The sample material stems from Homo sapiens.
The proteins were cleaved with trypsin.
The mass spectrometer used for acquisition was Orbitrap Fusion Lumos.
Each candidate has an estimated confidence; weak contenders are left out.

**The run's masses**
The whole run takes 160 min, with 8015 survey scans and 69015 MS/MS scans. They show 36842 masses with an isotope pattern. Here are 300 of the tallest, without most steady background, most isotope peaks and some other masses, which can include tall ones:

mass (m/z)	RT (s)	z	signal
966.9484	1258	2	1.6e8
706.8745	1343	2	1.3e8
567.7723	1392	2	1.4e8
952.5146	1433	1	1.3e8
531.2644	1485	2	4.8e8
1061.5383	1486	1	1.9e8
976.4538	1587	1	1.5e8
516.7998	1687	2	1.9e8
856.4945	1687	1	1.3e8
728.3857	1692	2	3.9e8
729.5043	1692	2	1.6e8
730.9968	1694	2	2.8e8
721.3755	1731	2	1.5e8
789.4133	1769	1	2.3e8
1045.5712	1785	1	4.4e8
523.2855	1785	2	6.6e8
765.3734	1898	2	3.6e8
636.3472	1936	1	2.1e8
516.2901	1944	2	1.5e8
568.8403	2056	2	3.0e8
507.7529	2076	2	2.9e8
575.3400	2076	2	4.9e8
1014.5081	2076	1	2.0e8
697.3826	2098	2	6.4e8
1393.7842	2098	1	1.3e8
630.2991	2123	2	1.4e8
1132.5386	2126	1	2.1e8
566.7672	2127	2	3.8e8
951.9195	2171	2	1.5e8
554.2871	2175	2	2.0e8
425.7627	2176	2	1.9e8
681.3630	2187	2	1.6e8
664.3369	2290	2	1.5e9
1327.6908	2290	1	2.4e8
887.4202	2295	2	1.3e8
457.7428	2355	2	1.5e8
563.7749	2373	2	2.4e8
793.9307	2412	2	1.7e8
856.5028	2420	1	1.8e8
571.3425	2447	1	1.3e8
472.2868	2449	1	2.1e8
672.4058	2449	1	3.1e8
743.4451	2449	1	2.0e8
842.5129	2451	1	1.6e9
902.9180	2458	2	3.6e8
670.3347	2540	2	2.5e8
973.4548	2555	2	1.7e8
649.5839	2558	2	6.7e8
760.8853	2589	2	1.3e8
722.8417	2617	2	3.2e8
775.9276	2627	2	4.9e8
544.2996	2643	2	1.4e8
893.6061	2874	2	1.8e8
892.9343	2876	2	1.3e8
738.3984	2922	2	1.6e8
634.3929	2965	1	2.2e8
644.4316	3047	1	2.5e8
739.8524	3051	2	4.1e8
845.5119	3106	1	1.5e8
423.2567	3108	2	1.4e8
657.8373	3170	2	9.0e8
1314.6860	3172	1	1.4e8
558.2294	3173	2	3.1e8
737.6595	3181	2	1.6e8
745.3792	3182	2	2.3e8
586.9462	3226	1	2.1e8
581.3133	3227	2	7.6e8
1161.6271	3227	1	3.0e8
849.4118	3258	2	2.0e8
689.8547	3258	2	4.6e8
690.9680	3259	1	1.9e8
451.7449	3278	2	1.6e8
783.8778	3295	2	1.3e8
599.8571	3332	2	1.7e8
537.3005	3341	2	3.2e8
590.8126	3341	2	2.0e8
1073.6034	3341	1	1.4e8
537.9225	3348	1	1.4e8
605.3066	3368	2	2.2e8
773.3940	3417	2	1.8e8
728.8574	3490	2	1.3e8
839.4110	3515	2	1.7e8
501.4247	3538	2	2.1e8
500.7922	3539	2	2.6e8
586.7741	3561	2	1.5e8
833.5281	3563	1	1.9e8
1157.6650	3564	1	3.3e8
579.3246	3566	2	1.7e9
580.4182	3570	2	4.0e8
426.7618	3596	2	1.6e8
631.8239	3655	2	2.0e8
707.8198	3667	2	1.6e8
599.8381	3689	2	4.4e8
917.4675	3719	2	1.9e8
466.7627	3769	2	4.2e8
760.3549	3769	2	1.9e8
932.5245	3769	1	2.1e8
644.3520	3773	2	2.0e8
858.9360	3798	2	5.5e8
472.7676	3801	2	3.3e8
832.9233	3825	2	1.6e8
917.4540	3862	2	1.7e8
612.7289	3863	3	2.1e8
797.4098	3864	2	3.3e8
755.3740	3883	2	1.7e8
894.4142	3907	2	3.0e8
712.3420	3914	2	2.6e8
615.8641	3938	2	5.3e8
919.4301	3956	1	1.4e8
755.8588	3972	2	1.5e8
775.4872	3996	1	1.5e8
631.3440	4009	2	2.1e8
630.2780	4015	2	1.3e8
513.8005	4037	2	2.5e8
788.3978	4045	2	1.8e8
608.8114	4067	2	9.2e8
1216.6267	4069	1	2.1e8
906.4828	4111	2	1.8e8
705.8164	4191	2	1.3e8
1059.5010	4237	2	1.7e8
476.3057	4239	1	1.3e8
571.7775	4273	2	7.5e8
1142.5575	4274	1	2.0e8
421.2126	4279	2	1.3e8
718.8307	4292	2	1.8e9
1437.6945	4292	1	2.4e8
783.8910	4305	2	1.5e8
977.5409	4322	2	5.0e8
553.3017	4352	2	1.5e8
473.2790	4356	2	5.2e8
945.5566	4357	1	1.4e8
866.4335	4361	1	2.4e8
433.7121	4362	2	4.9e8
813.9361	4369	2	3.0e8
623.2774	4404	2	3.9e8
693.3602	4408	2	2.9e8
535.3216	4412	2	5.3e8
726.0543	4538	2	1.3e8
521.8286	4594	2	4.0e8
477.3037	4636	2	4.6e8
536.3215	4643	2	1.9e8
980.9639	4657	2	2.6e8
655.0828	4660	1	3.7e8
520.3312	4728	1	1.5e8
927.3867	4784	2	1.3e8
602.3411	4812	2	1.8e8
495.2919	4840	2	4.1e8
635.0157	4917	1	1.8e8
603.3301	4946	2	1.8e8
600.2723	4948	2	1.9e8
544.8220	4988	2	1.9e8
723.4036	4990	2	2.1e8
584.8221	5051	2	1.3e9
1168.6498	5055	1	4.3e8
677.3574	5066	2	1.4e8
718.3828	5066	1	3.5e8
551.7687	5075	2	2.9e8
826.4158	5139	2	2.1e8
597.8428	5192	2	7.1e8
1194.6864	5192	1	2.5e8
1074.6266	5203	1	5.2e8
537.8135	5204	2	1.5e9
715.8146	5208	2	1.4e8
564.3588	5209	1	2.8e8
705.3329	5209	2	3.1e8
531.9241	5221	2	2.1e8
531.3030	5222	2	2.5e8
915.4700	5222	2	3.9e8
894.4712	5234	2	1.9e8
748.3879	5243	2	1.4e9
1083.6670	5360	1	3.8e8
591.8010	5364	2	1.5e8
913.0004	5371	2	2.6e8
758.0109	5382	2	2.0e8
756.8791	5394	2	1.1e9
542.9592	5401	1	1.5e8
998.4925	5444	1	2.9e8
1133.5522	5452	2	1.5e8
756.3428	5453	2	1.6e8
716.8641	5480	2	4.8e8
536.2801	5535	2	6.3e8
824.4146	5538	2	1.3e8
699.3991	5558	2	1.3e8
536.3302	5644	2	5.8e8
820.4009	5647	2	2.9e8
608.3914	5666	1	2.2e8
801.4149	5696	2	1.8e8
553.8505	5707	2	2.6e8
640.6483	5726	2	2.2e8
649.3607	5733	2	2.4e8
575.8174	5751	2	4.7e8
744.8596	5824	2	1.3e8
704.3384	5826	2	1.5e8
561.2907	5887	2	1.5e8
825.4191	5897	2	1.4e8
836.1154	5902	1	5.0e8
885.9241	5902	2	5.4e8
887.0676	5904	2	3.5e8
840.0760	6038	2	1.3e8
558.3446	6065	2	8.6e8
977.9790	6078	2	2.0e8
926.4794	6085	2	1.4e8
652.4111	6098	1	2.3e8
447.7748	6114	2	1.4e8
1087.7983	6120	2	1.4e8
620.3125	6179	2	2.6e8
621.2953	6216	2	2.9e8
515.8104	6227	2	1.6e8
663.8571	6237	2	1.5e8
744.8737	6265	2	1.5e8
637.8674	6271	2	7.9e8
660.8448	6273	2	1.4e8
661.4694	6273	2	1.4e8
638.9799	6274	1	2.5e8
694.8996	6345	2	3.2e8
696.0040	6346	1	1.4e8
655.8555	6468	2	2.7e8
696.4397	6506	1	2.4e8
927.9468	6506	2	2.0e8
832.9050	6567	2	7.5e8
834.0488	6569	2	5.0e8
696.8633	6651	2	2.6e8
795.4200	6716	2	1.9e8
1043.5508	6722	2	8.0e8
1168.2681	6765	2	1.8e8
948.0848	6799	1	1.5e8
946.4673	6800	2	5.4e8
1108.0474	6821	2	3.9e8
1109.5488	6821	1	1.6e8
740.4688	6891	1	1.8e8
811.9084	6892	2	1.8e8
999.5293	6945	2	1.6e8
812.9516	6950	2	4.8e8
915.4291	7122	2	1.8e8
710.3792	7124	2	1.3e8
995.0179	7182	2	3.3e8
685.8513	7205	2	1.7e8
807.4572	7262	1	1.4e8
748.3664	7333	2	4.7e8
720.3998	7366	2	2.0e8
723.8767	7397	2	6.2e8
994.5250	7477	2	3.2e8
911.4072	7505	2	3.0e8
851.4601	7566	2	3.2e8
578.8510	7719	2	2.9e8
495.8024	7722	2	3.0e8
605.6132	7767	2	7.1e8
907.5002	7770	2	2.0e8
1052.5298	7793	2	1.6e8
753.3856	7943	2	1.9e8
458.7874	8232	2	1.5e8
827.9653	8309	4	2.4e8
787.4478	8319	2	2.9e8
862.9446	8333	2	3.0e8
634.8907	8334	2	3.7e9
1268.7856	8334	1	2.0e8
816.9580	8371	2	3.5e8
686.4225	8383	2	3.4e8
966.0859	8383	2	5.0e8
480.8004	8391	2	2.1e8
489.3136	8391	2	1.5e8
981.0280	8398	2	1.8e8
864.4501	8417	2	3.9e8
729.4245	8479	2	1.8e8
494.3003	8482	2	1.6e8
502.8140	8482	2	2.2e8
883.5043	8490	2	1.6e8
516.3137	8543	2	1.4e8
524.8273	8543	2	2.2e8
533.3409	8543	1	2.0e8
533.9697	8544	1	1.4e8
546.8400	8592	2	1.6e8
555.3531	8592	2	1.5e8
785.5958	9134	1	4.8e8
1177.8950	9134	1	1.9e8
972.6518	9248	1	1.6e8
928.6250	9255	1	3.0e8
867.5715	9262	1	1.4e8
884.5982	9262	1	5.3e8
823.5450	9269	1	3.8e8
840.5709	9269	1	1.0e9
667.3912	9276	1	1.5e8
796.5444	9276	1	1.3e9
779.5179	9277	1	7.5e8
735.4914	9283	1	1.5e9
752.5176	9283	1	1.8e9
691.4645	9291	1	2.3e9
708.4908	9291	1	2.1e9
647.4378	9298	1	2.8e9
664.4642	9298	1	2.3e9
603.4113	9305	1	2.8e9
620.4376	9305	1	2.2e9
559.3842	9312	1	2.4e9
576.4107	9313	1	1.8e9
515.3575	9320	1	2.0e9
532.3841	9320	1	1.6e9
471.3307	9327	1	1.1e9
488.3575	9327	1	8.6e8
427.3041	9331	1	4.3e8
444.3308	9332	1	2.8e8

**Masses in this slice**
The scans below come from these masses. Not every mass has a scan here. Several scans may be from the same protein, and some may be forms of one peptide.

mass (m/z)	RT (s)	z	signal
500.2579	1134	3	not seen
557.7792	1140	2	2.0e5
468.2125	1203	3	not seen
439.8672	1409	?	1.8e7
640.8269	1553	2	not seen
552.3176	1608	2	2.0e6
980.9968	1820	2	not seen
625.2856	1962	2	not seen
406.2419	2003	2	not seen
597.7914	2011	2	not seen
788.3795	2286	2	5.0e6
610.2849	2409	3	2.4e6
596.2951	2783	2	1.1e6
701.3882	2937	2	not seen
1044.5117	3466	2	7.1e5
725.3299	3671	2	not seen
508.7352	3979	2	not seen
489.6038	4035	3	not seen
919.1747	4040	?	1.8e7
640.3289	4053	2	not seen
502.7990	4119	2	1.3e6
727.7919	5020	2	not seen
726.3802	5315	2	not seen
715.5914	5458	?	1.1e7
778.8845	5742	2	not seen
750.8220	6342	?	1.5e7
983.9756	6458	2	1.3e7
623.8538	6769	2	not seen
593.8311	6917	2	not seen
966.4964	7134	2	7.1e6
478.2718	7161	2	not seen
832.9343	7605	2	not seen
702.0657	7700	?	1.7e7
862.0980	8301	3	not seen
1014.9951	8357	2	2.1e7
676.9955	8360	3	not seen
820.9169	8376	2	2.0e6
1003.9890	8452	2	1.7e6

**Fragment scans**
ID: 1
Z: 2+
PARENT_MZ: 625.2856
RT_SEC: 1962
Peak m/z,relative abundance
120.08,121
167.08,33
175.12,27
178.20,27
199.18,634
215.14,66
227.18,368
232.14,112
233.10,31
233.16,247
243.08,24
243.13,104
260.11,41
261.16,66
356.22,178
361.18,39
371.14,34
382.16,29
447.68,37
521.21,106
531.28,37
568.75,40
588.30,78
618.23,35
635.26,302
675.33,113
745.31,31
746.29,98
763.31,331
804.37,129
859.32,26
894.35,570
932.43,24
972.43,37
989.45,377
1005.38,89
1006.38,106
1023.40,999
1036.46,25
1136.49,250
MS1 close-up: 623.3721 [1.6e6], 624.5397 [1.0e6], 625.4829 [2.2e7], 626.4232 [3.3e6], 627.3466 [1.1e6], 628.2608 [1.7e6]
Matched peaks: y1 +R = 175.12 | y2 +G = 232.14 | y3 +E = 361.18 | y4 +C[Carbamidomethyl] = 521.21 | y5 +N = 635.26 | y6 +Q = 763.31 | y6 2+ = 382.16 | y7 +M = 894.35 | y7 2+ = 447.68 | y8 +E = 1023.40 | y9 +L = 1136.49 | b2 +IL = 227.18 | b3 +E = 356.22 | y5-NH3 = 618.23 | y6-H2O = 745.31 | y6-NH3 = 746.29 | y8-H2O = 1005.38 | y8-NH3 = 1006.38 | a2 = 199.18 | internal LE-CO = 215.14 | internal LE = 243.13 | internal MQ = 260.11
ID: ILEMQNC[Carbamidomethyl]EGR [0.99]
Probable second peptide in the scan: LFGQESGPSAEK, 2+, precursor 625.31. Ions: b2 = 261.16 | y5 = 531.28 | y6 = 588.30 | y7 = 675.33 | y8 = 804.37 | y10 = 989.45

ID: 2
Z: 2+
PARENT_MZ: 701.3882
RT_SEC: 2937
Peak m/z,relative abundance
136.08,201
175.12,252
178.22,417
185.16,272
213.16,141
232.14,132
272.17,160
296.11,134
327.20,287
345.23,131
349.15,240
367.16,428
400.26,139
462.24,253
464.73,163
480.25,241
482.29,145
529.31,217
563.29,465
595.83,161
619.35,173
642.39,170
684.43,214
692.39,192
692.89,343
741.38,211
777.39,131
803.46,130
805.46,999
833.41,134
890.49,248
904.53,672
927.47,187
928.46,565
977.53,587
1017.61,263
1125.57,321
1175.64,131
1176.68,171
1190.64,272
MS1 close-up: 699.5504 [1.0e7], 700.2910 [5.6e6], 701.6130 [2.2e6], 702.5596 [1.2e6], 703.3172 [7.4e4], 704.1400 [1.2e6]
Matched peaks: y1 +R = 175.12 | y2 +P = 272.17 | y3 +K = 400.26 | y4 +E = 529.31 | y5 +I = 642.39 | y6 +Y = 805.46 | y7 +V = 904.53 | y8 +L = 1017.61 | b4-H2O = 367.16 | b5-H2O = 480.25 | parent-H2O 2+ = 692.39 | parent-NH3 2+ = 692.89 | imm. Y = 136.08
ID: EPGTLVYIEKPR [0.99]
Probable second peptide in the scan: IVNVSSLAHHLGR, 2+, precursor 701.90. Ions: b2 = 213.16 | y2 = 232.14 | b3 = 327.20 | y3 = 345.23 | y4 = 482.29 | y5 = 619.35 | y7 = 803.46 | y8 = 890.49 | y9 = 977.53 | y11 = 1190.64

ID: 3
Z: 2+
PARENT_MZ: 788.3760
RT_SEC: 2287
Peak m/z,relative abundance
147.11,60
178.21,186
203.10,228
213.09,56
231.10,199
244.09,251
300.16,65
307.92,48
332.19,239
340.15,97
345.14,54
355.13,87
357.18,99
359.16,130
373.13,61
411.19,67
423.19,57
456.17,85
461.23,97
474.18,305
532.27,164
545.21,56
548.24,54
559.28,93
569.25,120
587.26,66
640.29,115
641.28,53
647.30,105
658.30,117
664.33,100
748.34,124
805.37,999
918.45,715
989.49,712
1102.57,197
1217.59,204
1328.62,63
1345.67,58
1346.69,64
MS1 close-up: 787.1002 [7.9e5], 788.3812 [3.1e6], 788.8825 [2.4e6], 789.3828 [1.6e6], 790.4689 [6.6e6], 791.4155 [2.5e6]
Matched peaks: y1 +K = 147.11 | y3 +GQ = 332.19 | y4 +E = 461.23 | y5 +A = 532.27 | y6 +D = 647.30 | y7 +T = 748.34 | y8 +G = 805.37 | y9 +L = 918.45 | y10 +A = 989.49 | y11 +L = 1102.57 | y12 +D = 1217.59 | y13 +Q = 1345.67 | b2 +TE = 231.10 | b3 +Q = 359.16 | b4 +D = 474.18 | b5 +L = 587.26 | b6 +A = 658.30 | y13-NH3 = 1328.62 | y13-H2O 2+ = 664.33 | b2-H2O = 213.09 | b4-H2O = 456.17 | b5-H2O = 569.25 | b6-H2O = 640.29 | b6-NH3 = 641.28 | a2 = 203.10 | internal QD = 244.09 | internal EQD-H2O = 355.13 | internal QDL = 357.18 | internal EQD = 373.13
ID: TEQDLALGTDAEGQK [0.99]

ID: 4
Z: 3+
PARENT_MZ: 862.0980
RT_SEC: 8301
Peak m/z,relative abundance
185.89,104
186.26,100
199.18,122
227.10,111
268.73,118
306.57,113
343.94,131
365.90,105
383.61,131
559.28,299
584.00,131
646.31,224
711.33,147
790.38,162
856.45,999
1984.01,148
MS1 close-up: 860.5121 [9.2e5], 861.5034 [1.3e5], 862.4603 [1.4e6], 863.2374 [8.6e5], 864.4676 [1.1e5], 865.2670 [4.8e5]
Matched peaks: y5 = 559.28 | y6 +S = 646.31 | y8 +PL = 856.45 | y14-NH3 2+ = 711.33 | a2 = 199.18 | internal PE = 227.10
ID: LLPASFPC[Carbamidomethyl]IFGPGENQPLSPEASR [0.60]

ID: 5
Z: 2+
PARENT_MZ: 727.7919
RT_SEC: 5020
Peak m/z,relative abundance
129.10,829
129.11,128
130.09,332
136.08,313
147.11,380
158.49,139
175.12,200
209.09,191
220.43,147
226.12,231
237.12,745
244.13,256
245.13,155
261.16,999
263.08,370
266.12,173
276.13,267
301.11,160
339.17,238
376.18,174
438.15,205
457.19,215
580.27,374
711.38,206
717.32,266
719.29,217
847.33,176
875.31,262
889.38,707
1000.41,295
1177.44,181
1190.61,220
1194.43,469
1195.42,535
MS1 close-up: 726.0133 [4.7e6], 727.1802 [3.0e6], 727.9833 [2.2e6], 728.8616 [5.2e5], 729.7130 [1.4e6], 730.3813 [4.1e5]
Matched peaks: y1 +K = 147.11 | y2 +N = 261.16 | y3 +D = 376.18 | y5 +GF = 580.27 | y6 +H = 717.32 | y8 +GD = 889.38 | y9 +Q[Ammonia-loss] = 1000.41 | b7 = 875.31 | b10 +GFD = 1194.43 | y1-H2O = 129.10 | y1-NH3 = 130.09 | y2-NH3 = 244.13 | parent-NH3 2+ = 719.29 | internal DHGF = 457.19 | b10 iso1 = 1195.42
ID: C[Carbamidomethyl]FFQ[Ammonia-loss]GDHGFDNK [0.50]

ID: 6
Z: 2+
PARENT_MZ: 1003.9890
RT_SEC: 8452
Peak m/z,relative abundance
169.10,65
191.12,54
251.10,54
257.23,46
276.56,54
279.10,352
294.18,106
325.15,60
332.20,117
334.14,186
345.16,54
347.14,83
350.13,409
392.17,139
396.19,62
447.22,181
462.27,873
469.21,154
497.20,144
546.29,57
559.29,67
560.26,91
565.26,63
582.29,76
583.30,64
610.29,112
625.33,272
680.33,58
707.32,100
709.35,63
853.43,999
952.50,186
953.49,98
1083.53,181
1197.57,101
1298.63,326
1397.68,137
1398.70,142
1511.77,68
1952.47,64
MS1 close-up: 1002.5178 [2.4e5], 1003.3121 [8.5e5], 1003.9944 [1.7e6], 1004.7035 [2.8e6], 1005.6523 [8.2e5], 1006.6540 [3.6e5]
Matched peaks: y2 +FK = 294.18 | y4 +PA = 462.27 | y5 +Y = 625.33 | y7 +PM = 853.43 | y8 +V = 952.50 | y9 +M = 1083.53 | y10 +N = 1197.57 | y11 +T = 1298.63 | y12 +V = 1397.68 | b2 +YD = 279.10 | b3 +A = 350.13 | b4 +F = 497.20 | b5 +L = 610.29 | b6 +V = 709.35 | a2 = 251.10 | a4 = 469.21 | a5 = 582.29 | internal PA = 169.10 | internal AFL = 332.20 | internal DAF = 334.14 | internal NMV = 345.16 | internal TNM = 347.14 | internal DAFL = 447.22 | internal PMYPA = 560.26 | internal PMYPAF = 707.32
ID: YDAFLVTNMVPMYPAFK [0.99]

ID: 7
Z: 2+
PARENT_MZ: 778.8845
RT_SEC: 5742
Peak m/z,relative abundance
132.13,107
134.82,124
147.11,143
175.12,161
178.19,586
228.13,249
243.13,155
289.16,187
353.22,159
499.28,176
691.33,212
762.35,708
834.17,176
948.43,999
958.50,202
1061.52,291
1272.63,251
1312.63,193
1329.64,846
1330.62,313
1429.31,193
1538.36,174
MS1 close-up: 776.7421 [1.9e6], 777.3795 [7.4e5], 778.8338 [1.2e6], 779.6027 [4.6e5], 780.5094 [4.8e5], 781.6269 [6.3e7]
Matched peaks: y1 +R = 175.12 | y2 +N = 289.16 | y5 +C[Carbamidomethyl]LE = 691.33 | y6 +A = 762.35 | y7 +W = 948.43 | y8 +L = 1061.52 | y10 +PN = 1272.63 | y11 +G = 1329.64 | b2 +VQ = 228.13 | y11-NH3 = 1312.63
ID: VQGPNLWAC[Carbamidomethyl]LENR [0.99]

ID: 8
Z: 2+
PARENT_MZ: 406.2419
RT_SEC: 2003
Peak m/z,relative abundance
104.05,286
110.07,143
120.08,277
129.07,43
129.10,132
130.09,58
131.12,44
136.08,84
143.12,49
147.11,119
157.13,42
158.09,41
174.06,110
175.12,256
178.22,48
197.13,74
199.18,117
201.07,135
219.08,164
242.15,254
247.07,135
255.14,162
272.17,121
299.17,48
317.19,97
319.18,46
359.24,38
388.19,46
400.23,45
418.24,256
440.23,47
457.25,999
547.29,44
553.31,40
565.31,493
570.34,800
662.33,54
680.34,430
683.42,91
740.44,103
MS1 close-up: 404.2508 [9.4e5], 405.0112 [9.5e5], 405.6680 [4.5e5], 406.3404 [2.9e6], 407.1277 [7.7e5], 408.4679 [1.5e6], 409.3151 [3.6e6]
Matched peaks: y1 +R = 175.12 | y2 +P = 272.17 | y3 +Q = 400.23 | y4 +G = 457.25 | y5 +L = 570.34 | y6 +L = 683.42 | y7 +G = 740.44 | b2 +AG = 129.07 | b3 +L = 242.15 | y1-NH3 = 158.09 | y2-NH3 = 255.14 | y4-NH3 = 440.23 | y5-NH3 = 553.31 | internal LGQ = 299.17
ID: AGLLGQPR [0.99]
Probable second peptide in the scan: MDFTAAR, 2+, precursor 406.19. Ions: b2 = 247.07 | y3 = 317.19 | y4 = 418.24 | y5 = 565.31 | y6 = 680.34

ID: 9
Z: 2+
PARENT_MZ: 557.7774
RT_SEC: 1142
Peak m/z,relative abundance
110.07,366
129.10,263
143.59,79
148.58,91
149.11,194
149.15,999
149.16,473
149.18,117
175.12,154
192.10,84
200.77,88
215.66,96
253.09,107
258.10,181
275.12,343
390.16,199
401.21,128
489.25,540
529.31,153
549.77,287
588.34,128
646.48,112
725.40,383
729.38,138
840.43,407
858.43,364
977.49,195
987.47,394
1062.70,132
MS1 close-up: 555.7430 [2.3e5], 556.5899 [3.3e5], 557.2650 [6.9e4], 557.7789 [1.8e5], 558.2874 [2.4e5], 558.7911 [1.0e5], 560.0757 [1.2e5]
Matched peaks: y1 +R = 175.12 | y6 = 588.34 | y7 +H = 725.40 | y8 +D = 840.43 | y9 +H = 977.49 | y9 2+ = 489.25 | b2 +HH = 275.12 | b3 +D = 390.16 | y4-NH3 = 401.21 | imm. H = 110.07
ID: HHDHAVVSGR [0.99]

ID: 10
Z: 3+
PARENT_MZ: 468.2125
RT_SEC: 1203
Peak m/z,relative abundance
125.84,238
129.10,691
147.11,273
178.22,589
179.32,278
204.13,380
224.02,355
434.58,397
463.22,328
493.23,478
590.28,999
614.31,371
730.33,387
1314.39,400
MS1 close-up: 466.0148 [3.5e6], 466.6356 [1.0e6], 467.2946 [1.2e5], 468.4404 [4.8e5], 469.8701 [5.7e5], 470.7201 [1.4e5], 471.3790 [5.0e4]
Matched peaks: y1 +K = 147.11 | y2 +G = 204.13 | y5 +SSD = 493.23 | y6 +P = 590.28 | y1-H2O = 129.10
ID: VMHSSPSSPSSDGK [0.90]

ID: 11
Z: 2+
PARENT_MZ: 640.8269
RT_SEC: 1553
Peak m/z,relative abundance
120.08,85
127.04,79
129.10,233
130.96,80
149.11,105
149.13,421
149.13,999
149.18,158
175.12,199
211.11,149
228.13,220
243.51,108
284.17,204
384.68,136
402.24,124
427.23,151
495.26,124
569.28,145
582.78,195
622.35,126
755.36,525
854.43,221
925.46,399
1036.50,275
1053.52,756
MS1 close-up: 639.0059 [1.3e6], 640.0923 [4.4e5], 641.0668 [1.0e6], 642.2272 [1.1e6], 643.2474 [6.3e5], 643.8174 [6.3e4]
Matched peaks: y1 +R = 175.12 | y4 +EHQ = 569.28 | y5 +W = 755.36 | y6 +V = 854.43 | y7 +A = 925.46 | y8 +Q = 1053.52 | b2 +VQ = 228.13 | b4 +QA = 427.23 | y8-NH3 = 1036.50 | y9-NH3 2+ = 582.78 | b2-NH3 = 211.11
ID: VQQAVWEHQR [0.99]

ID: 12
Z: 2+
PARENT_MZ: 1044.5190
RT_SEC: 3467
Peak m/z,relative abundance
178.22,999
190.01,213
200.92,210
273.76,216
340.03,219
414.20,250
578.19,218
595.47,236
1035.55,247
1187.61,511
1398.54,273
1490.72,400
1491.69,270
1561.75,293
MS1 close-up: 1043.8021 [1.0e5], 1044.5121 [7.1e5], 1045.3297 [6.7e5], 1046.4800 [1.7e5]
Matched peaks: y10 = 1187.61 | y13 +SSE = 1490.72 | y14 +A = 1561.75 | b4 = 414.20
ID: GNIELASSEPQHFTTTVTR [0.60]

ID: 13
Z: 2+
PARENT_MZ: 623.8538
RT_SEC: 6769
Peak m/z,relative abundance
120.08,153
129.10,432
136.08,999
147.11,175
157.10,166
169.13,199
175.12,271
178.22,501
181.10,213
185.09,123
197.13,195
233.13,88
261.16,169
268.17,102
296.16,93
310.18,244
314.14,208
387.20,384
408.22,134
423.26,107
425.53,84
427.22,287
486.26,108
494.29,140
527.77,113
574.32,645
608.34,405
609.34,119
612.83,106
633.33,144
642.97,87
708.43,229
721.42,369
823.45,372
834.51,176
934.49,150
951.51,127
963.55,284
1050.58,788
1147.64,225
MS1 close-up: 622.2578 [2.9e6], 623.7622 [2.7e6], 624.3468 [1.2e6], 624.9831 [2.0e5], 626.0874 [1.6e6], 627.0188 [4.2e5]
Matched peaks: y1 +K = 147.11 | y2 +N = 261.16 | y3 +F = 408.22 | y5 +SL = 608.34 | y6 +I = 721.42 | y7 +L = 834.51 | y8 +E = 963.55 | y9 +S = 1050.58 | y10 +P = 1147.64 | y10 2+ = 574.32 | b2 +VP = 197.13 | y1-H2O = 129.10 | y5-NH3 2+ = 296.16 | a2 = 169.13 | internal PS-CO = 157.10 | internal PS = 185.09 | internal PSE = 314.14 | internal PSEL = 427.22 | imm. F = 120.08
ID: VPSELISLFNK [0.99]

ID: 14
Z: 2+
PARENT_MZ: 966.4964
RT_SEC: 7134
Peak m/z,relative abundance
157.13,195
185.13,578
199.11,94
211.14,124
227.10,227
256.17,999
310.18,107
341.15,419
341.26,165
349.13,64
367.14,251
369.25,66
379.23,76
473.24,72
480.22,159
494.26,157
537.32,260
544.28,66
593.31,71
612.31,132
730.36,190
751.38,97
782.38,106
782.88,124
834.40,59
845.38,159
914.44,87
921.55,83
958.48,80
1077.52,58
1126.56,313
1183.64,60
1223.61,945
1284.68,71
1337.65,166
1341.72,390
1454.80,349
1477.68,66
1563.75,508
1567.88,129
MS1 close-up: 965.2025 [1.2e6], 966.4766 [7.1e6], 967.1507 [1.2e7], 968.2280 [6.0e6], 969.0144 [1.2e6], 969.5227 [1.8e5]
Matched peaks: y2 +YK = 310.18 | y3 +Y = 473.24 | y4 +A = 544.28 | y5 +W = 730.36 | y6 +D = 845.38 | y7 +I = 958.48 | y9 +PA = 1126.56 | y10 +P = 1223.61 | y10 2+ = 612.31 | y11 +N = 1337.65 | y13 +PE = 1563.75 | y13 2+ = 782.38 | b2 +LA = 185.13 | b3 +A = 256.17 | b4 +L = 369.25 | a2 = 157.13 | a4 = 341.26 | internal PE-CO = 199.11 | internal LP = 211.14 | internal PE = 227.10 | internal PEN = 341.15 | internal PPAI = 379.23 | internal PPAID = 494.26 | y13 2+ iso1 = 782.88
ID: LAALPENPPAIDWAYYK [0.99]

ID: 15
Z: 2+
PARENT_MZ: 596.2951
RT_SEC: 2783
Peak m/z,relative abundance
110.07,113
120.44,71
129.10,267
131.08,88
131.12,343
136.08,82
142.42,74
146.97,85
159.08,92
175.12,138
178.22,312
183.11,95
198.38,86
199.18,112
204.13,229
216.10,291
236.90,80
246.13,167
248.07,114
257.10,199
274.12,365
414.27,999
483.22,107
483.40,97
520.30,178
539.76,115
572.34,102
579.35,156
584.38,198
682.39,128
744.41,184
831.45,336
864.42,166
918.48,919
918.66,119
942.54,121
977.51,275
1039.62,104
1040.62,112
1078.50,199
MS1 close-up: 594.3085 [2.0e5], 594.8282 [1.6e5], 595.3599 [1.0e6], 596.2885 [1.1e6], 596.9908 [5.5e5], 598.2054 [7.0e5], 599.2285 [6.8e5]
Matched peaks: y2 +GK = 204.13 | y4 +PL = 414.27 | y6 +GL = 584.38 | y7 +C[Carbamidomethyl] = 744.41 | y8 +S = 831.45 | y9 +S = 918.48 | y10 +C[Carbamidomethyl] = 1078.50 | y10 2+ = 539.76 | b2 +LC[Carbamidomethyl] = 274.12 | y1-H2O = 129.10 | a2 = 246.13 | internal C[Carbamidomethyl]S = 248.07
ID: LC[Carbamidomethyl]SSC[Carbamidomethyl]GLPLGK [0.99]

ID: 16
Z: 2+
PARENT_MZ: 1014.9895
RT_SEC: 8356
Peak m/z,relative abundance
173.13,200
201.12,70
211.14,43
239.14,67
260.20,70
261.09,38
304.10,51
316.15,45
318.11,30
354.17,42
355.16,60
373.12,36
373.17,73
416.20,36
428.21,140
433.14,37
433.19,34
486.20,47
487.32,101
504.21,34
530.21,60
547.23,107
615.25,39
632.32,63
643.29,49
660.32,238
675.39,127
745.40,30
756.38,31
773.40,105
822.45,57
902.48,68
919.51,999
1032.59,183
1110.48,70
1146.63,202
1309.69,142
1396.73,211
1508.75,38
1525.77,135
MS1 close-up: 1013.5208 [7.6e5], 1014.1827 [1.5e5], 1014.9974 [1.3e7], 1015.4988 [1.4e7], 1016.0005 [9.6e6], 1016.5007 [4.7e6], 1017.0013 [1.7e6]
Matched peaks: y2 +IK = 260.20 | y4 +NI = 487.32 | y6 +GM = 675.39 | y7 +F = 822.45 | y8 +P = 919.51 | y9 +L = 1032.59 | y10 +N = 1146.63 | y11 +Y = 1309.69 | y12 +S = 1396.73 | y13 +E = 1525.77 | b2 +SL = 201.12 | b3 +D = 316.15 | b4 +G = 373.17 | b5 +M = 504.21 | b10 = 1110.48 | y8-NH3 = 902.48 | y13-NH3 = 1508.75 | b4-H2O = 355.16 | b5-H2O = 486.20 | b6-H2O = 615.25 | a2 = 173.13 | internal LP = 211.14 | internal ME = 261.09 | internal DGM = 304.10 | internal GME = 318.11 | internal GMNI = 416.20 | internal DGME = 433.14 | internal PFGM = 433.19 | internal PFGMN = 547.23 | internal PFGMNI = 660.32
ID: SLDGMESYNLPFGMNIIK [0.99]

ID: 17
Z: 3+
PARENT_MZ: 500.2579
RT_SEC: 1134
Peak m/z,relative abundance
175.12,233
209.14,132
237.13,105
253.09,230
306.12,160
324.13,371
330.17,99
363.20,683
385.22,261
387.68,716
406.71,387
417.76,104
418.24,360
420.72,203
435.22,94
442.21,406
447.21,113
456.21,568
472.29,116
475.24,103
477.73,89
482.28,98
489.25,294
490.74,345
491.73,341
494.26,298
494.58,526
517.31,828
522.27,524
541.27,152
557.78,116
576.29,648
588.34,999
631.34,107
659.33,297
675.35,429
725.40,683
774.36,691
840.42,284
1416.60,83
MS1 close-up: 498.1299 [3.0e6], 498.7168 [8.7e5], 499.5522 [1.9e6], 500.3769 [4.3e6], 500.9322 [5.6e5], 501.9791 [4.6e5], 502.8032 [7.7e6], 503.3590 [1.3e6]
Relative to scan 9, the neutral mass is about 384.21 Da heavier. The peaks in common include scan 9's y1, y6, y7, y8 and y9 2+. Moved by the same mass: that scan's b2 to 659.33 (b5 here), b3 to 774.36 (b6 here).
Matched peaks: y1 +R = 175.12 | y4 +VSG = 418.24 | y5 +V = 517.31 | y6 +A = 588.34 | y7 +H = 725.40 | y7 2+ = 363.20 | y8 +D = 840.42 | y8 2+ = 420.72 | y9 2+ +H = 489.25 | y10 2+ +H = 557.78 | b3 +RVE = 385.22 | b4 +H = 522.27 | b5 +H = 659.33 | b5 2+ = 330.17 | b6 +D = 774.36 | b6 2+ = 387.68 | b7 2+ +H = 456.21 | b8 2+ +A = 491.73 | b9 2+ +V = 541.27 | b7-H2O 2+ = 447.21 | a5 = 631.34 | parent-NH3 3+ = 494.58 | internal HD = 253.09
ID: RVEHHDHAVVSGR [0.99]
Probable second peptide in the scan: EGHVTYHR, 2+, precursor 499.74. Ions: b3 = 324.13 | y3 = 475.24 | y4 = 576.29 | y5 = 675.35

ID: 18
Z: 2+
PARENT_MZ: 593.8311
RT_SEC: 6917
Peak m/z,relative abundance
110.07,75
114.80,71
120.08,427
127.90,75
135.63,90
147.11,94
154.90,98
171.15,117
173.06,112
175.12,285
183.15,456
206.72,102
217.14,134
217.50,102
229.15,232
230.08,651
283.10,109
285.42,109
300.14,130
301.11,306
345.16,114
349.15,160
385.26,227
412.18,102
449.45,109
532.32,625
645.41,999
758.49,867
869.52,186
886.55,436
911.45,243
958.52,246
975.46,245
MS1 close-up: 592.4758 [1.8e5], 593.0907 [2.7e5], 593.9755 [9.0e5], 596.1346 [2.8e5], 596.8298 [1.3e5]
Matched peaks: y2 +PL = 229.15 | y3 +R = 385.26 | y4 +F = 532.32 | y5 +L = 645.41 | y6 +L = 758.49 | y7 +Q = 886.55 | b2 +DG = 173.06 | b3 +G = 230.08 | b4 +A = 301.11 | y7-NH3 = 869.52 | b4-H2O = 283.10 | imm. F = 120.08
ID: DGGAQLLFRPL [0.99]

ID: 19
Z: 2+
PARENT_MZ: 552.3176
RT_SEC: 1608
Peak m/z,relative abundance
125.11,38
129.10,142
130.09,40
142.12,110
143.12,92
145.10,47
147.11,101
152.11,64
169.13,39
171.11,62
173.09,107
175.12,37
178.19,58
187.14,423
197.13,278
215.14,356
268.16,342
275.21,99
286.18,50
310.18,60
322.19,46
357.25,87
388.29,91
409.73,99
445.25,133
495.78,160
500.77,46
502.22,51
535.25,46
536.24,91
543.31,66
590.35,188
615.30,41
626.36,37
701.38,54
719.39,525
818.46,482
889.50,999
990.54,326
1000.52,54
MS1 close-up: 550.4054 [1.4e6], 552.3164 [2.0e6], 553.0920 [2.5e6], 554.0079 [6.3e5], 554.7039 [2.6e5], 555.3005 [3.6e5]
Matched peaks: y1 +K = 147.11 | y2 +K = 275.21 | y3 +L = 388.29 | y5 +SD = 590.35 | y6 +E = 719.39 | y7 +V = 818.46 | y7 2+ = 409.73 | y8 +A = 889.50 | y8 2+ = 445.25 | y9 +T = 990.54 | y9 2+ = 495.78 | b2 +LT = 215.14 | b3 +A = 286.18 | y1-H2O = 129.10 | y1-NH3 = 130.09 | y6-H2O = 701.38 | b2-H2O = 197.13 | b3-H2O = 268.16 | a2 = 187.14 | parent-H2O 2+ = 543.31 | internal AV-CO = 143.12 | internal TA-CO = 145.10 | internal AV = 171.11 | internal TA = 173.09
ID: LTAVESDLKK [0.99]

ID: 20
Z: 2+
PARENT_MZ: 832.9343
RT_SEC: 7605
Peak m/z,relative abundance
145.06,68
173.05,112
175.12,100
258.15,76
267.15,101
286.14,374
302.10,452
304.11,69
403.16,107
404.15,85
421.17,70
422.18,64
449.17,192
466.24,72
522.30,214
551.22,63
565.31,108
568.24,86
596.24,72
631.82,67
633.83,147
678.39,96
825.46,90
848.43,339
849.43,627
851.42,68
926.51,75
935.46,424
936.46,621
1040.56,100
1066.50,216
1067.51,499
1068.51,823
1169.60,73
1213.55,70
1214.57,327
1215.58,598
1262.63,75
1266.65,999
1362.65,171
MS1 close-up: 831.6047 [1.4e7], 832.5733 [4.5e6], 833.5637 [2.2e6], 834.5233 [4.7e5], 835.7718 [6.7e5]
Matched peaks: y1 +R = 175.12 | y4 +GYA = 466.24 | y5 +V = 565.31 | y6 +I = 678.39 | y7 +F = 825.46 | y8 +T = 926.51 | y9 +N = 1040.56 | y10 +E = 1169.60 | y11 +P = 1266.65 | y11 2+ = 633.83 | b2 +DG = 173.05 | b3 +L = 286.14 | a2 = 145.06 | a3 = 258.15
ID: DGLLPENTFIVGYAR [0.99]

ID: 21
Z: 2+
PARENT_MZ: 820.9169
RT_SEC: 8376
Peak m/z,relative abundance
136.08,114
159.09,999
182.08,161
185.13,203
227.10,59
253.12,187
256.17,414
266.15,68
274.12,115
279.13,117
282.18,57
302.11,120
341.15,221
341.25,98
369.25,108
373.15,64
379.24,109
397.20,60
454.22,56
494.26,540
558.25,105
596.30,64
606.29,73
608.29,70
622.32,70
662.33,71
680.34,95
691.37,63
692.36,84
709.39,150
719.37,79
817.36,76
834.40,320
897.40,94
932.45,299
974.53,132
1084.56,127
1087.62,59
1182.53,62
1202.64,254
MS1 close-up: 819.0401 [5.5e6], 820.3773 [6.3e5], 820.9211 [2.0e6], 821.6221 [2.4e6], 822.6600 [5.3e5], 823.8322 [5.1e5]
Relative to scan 14, this peptide measures about 291.16 Da lighter. Shared peaks include scan 14's b2, b3 and b4. Shifted by that mass: that scan's y3 to 182.08 (y1 here), y4 to 253.12 (y2 here), y10 to 932.45 (y8 here).
Matched peaks: y1 +Y = 182.08 | y2 +A = 253.12 | y8 = 932.45 | b2 +LA = 185.13 | b3 +A = 256.17 | b4 +L = 369.25 | b7 +PEN = 709.39 | b10 +PPA = 974.53 | b11 +I = 1087.62 | b12 +D = 1202.64 | b7-NH3 = 692.36 | a4 = 341.25 | internal PE = 227.10 | internal PPA = 266.15 | internal DW-CO = 274.12 | internal ALP = 282.18 | internal DW = 302.11 | internal PEN = 341.15 | internal DWA = 373.15 | internal PPAI = 379.24 | internal PPAID = 494.26 | internal PPAIDW = 680.34 | imm. Y = 136.08 | imm. W = 159.09
ID: LAALPENPPAIDWAY [0.99]

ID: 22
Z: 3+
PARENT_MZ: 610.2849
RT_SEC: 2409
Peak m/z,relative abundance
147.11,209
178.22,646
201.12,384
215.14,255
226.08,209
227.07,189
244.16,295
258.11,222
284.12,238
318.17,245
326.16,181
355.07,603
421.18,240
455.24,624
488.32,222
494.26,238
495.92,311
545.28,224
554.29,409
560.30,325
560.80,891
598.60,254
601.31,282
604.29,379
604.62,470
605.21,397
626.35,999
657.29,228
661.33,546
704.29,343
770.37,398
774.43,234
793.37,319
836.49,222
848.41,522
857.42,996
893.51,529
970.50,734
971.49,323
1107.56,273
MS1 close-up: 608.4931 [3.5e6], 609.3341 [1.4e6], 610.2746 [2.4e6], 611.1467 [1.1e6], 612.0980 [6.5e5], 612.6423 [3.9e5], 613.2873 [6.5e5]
Matched peaks: y1 +K = 147.11 | y3 +GN = 318.17 | y4 +H = 455.24 | y6 +SD = 657.29 | y7 +L = 770.37 | y8 +S = 857.42 | y9 +L = 970.50 | y10 +H = 1107.56 | y10 2+ = 554.29 | y12 2+ +DV = 661.33 | y14 2+ +TY = 793.37 | y10-H2O 2+ = 545.28 | b2-H2O = 226.08 | b2-NH3 = 227.07 | b5-H2O = 605.21 | b6-H2O = 704.29 | b7-H2O 2+ = 421.18 | parent-H2O 3+ = 604.29 | parent-NH3 3+ = 604.62 | internal LS = 201.12
ID: QDTYDVHLSLSDHGNK [0.99]

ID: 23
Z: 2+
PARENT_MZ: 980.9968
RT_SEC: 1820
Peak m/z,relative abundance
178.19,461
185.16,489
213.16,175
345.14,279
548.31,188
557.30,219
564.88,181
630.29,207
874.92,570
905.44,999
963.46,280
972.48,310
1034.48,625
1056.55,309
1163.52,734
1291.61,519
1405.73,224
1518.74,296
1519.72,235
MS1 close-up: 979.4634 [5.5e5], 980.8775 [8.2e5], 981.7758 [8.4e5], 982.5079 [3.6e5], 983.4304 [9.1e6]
Matched peaks: y5 = 548.31 | y8 +PME = 905.44 | y9 +E = 1034.48 | y10 +E = 1163.52 | y11 +K = 1291.61 | y13 +NL = 1518.74 | y15 2+ +TE = 874.92 | b2 +LV = 213.16 | b5 +TEN = 557.30 | b9 = 1056.55 | a2 = 185.16 | parent-NH3 2+ = 972.48 | internal PMESGK = 630.29
ID: LVTENLKEEPMESGKEK [0.99]

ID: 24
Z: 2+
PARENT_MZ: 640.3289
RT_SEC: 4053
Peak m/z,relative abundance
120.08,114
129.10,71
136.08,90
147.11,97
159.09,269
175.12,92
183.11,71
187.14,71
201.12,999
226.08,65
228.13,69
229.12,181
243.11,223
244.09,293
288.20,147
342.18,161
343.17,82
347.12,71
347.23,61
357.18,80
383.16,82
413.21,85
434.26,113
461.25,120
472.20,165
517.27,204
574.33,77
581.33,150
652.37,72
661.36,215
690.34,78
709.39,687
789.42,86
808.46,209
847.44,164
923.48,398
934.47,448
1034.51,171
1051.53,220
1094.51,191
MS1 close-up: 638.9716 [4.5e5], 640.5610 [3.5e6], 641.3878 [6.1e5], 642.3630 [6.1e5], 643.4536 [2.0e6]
Matched peaks: y1 +K = 147.11 | y3 +TV = 347.23 | y4 +S = 434.26 | y5 +F = 581.33 | y6 +A = 652.37 | y7 +G = 709.39 | y8 +V = 808.46 | y9 +D = 923.48 | y10 +Q = 1051.53 | b2 +DI = 229.12 | b3 +Q = 357.18 | b4 +D = 472.20 | y1-H2O = 129.10 | y10-NH3 = 1034.51 | y10-H2O 2+ = 517.27 | a2 = 201.12 | internal VGA = 228.13 | internal QD = 244.09 | imm. F = 120.08
ID: DIQDVGAFSTVK [0.99]

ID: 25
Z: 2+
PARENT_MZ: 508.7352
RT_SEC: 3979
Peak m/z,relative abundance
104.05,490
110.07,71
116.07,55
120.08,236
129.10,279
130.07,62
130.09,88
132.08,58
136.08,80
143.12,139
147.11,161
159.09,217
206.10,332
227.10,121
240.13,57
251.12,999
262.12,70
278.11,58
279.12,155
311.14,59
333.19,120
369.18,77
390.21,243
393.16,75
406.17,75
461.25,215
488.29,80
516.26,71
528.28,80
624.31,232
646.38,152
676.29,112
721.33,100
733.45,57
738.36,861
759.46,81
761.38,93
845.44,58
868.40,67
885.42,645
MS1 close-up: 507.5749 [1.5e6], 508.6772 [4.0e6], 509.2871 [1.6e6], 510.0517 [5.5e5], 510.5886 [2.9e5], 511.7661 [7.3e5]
Matched peaks: y1 +K = 147.11 | y2 +W = 333.19 | y3 +G = 390.21 | y4 +A = 461.25 | y5 +Y = 624.31 | y6 +N = 738.36 | y7 +F = 885.42 | b2 +MF = 279.12 | b3 +N = 393.16 | y1-H2O = 129.10 | y1-NH3 = 130.09 | y6-NH3 = 721.33 | y7-NH3 = 868.40 | a2 = 251.12 | internal FN = 262.12 | internal NY = 278.11 | internal NYAG = 406.17 | imm. M = 104.05 | imm. F = 120.08 | imm. Y = 136.08 | imm. W = 159.09
ID: MFNYAGWK [0.99]

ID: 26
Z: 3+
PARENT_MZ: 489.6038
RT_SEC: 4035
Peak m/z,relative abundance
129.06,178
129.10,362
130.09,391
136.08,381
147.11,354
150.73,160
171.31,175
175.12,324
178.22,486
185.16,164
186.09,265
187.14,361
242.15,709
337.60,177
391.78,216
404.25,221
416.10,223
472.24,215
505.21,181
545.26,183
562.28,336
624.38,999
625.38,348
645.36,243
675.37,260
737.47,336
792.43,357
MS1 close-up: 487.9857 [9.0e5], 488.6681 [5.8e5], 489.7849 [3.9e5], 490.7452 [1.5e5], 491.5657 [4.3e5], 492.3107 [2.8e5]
Matched peaks: y1 +K = 147.11 | y5 = 562.28 | y6 +L = 675.37 | b5 = 645.36 | b6 +F = 792.43 | y1-H2O = 129.10 | y1-NH3 = 130.09 | y5-NH3 = 545.26
ID: KLFQQFLQSAEK [0.90]

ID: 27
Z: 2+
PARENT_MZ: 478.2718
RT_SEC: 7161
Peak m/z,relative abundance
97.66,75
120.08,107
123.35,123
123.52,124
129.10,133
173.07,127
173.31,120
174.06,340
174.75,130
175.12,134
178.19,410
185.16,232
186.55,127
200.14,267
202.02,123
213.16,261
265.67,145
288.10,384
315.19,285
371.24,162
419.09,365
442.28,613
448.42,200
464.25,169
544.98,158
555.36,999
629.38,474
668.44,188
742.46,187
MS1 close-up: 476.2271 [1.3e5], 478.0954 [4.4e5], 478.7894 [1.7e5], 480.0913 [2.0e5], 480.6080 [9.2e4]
Matched peaks: y1 +R = 175.12 | y3 +PV = 371.24 | y4 +A = 442.28 | y5 +L = 555.36 | y6 +I = 668.44 | b1 +[Acetyl]-M = 174.06 | b2 +N = 288.10
ID: [Acetyl]-MNILAPVR [0.99]

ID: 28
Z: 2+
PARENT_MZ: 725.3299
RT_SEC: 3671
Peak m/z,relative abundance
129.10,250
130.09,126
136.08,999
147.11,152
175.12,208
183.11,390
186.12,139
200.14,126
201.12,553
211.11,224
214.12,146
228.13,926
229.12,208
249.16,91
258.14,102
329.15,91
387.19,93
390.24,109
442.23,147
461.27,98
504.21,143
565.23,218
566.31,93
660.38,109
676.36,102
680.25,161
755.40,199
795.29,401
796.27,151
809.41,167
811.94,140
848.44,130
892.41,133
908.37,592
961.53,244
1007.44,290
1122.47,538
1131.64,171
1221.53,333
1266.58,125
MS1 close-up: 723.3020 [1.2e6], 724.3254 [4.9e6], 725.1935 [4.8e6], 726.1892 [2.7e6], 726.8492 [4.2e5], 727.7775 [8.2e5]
Matched peaks: y1 +K = 147.11 | y4 +C[Carbamidomethyl]EE = 565.23 | y5 +D = 680.25 | y6 +D = 795.29 | y7 +I = 908.37 | y8 +V = 1007.44 | y9 +D = 1122.47 | y10 +V = 1221.53 | b2 +LN = 228.13 | b4 +VD = 442.23 | y1-H2O = 129.10 | y1-NH3 = 130.09 | y2-H2O = 258.14 | y3-H2O = 387.19 | b2-NH3 = 211.11 | a2 = 200.14 | internal NV-CO = 186.12 | internal ID-CO = 201.12 | internal NV = 214.12 | internal ID = 229.12 | internal NVD = 329.15
ID: LNVDVIDDC[Carbamidomethyl]EEK with an M+1 precursor [0.99]

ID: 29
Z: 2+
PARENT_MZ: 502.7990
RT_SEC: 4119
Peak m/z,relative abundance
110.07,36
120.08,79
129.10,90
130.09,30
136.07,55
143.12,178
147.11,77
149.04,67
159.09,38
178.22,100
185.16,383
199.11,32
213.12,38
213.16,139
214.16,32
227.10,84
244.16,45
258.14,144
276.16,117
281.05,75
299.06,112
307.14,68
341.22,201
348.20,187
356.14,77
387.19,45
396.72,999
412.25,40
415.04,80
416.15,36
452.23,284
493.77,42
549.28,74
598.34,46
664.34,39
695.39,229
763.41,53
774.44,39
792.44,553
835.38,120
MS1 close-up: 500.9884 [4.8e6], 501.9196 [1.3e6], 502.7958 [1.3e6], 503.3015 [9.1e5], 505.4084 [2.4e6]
Matched peaks: y1 +K = 147.11 | y2 +P = 244.16 | y3 +P = 341.22 | y4 +A = 412.25 | y5 +W = 598.34 | y6 +P = 695.39 | y6 2+ = 348.20 | y7 +P = 792.44 | y7 2+ = 396.72 | b2 +IV = 213.16 | y1-H2O = 129.10 | y1-NH3 = 130.09 | a2 = 185.16 | internal PPWA = 452.23 | internal PPWAP = 549.28 | imm. W = 159.09
ID: IVPPWAPPK [0.99]

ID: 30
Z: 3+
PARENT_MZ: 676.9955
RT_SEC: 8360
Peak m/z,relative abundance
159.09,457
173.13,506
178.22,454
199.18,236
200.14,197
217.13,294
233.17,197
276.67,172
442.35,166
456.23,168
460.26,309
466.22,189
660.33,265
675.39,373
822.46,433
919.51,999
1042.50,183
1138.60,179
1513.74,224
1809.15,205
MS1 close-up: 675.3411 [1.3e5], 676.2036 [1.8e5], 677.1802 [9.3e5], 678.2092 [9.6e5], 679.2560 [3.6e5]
The same neutral mass as scan 16, at another charge and at about the same time. Recurring here: scan 16's y6, y7 and y8.
Matched peaks: y6 = 675.39 | y7 +F = 822.46 | y8 +P = 919.51 | y8 2+ = 460.26 | a2 = 173.13
ID: SLDGMESYNLPFGMNIIK [0.60]

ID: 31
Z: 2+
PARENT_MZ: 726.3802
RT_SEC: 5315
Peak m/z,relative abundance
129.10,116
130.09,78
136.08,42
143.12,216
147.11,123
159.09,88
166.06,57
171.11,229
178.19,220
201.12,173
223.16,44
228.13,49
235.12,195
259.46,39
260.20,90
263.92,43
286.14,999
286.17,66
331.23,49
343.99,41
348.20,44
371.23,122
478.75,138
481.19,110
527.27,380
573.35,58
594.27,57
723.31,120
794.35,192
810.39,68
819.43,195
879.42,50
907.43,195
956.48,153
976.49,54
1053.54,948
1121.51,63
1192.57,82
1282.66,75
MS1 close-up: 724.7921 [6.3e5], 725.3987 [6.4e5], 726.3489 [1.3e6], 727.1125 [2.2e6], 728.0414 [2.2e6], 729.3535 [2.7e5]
Matched peaks: y1 +K = 147.11 | y2 +L = 260.20 | y3 +A = 331.23 | y5 +IE = 573.35 | y7 +MD = 819.43 | y8 +H = 956.48 | y8 2+ = 478.75 | y9 +P = 1053.54 | y9 2+ = 527.27 | b2 +AV = 171.11 | b3 +D = 286.14 | b11 = 1192.57 | y1-H2O = 129.10 | y1-NH3 = 130.09 | a2 = 143.12 | internal PH = 235.12 | internal PHMD = 481.19 | internal PHMDI = 594.27 | internal PHMDIE = 723.31
ID: AVDIPHMDIEALK [0.99]

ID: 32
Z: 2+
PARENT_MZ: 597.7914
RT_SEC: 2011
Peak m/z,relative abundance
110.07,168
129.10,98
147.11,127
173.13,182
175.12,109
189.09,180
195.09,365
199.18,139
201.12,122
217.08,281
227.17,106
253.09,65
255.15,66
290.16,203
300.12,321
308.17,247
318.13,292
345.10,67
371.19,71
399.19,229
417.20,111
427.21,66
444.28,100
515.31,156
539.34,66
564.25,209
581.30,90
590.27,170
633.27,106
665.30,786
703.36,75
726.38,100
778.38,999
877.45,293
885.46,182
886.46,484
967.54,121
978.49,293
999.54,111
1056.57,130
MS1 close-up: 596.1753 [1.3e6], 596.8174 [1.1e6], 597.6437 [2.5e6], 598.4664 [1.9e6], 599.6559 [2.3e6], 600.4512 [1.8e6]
Matched peaks: y1 +R = 175.12 | y5 = 564.25 | y6 +T = 665.30 | y7 +L = 778.38 | y8 +V = 877.45 | y9 +T = 978.49 | b2 +SE = 217.08 | b3 +T = 318.13 | b4 +V = 417.20 | b3-H2O = 300.12 | b4-H2O = 399.19 | a2 = 189.09 | internal TV-CO = 173.13 | internal TV = 201.12
ID: SETVLTC[Carbamidomethyl]ATGR [0.99]
Probable second peptide in the scan: HGLPSADAPSLK, 2+, precursor 596.82. Ions: y1 = 147.11 | b2 = 195.09 | b3 = 308.17 | y4 = 444.28 | y5 = 515.31 | y9 = 885.46

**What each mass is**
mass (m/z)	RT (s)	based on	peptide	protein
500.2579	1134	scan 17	RVEHHDHAVVSGR	AIFM1
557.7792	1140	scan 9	HHDHAVVSGR	AIFM1
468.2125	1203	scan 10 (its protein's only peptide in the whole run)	VMHSSPSSPSSDGK	OSBP2 (rests on one peptide)
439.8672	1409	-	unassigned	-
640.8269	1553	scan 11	VQQAVWEHQR	ARSL
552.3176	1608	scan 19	LTAVESDLKK	COLEC12
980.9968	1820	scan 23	LVTENLKEEPMESGKEK	ANO10
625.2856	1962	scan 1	ILEMQNC[Carbamidomethyl]EGR	INPP5K
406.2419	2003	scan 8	AGLLGQPR	TIMM9
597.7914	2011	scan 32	SETVLTC[Carbamidomethyl]ATGR	ITGA3
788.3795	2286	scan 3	TEQDLALGTDAEGQK	STXBP3
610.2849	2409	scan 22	QDTYDVHLSLSDHGNK	CDH3
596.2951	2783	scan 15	LC[Carbamidomethyl]SSC[Carbamidomethyl]GLPLGK	LIMCH1
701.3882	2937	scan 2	EPGTLVYIEKPR	KIAA1217
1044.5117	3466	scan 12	GNIELASSEPQHFTTTVTR (uncertain)	LIMCH1, if the peptide is right
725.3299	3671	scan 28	LNVDVIDDC[Carbamidomethyl]EEK with an M+1 precursor	PDE6C
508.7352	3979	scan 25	MFNYAGWK	CERS2
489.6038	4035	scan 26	KLFQQFLQSAEK	GRK1
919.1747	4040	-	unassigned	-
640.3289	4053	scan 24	DIQDVGAFSTVK	GRK1
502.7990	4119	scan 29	IVPPWAPPK	MRPL45
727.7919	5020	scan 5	C[Carbamidomethyl]FFQ[Ammonia-loss]GDHGFDNK (uncertain)	ENPP2, if the peptide is right
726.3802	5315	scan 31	AVDIPHMDIEALK	RPL10A
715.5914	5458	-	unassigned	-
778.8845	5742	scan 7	VQGPNLWAC[Carbamidomethyl]LENR	USP33
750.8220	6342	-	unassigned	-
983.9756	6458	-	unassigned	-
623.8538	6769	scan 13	VPSELISLFNK	ARMCX1
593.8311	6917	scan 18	DGGAQLLFRPL	ANO10
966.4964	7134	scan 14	LAALPENPPAIDWAYYK	ATP5PD
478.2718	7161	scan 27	[Acetyl]-MNILAPVR	RAB34
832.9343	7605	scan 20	DGLLPENTFIVGYAR	G6PD
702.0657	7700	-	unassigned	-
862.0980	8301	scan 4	LLPASFPC[Carbamidomethyl]IFGPGENQPLSPEASR (uncertain)	OPLAH, if the peptide is right
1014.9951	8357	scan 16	SLDGMESYNLPFGMNIIK	SLC23A2
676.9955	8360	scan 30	SLDGMESYNLPFGMNIIK (uncertain)	SLC23A2, if the peptide is right
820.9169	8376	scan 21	LAALPENPPAIDWAY	ATP5PD
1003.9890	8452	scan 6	YDAFLVTNMVPMYPAFK	ENPP2

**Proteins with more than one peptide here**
- Scans 9 and 17: 2 peptides of Apoptosis-inducing factor 1, mitochondrial (AIFM1, O95831). These scans cover residues 451-463 of its 613 residues.
- Scans 14 and 21: 2 peptides of ATP synthase peripheral stalk subunit d, mitochondrial (ATP5PD, O75947). These scans cover residues 42-58 of its 161 residues.
- Scans 18 and 23: 2 peptides of Anoctamin-10 (ANO10, Q9NW15). These scans cover residues 45-55 and 642-658 of its 660 residues.
- Scans 24 and 26: 2 peptides of Rhodopsin kinase GRK1 (GRK1, Q15835). These scans cover residues 70-81 and 483-494 of its 563 residues.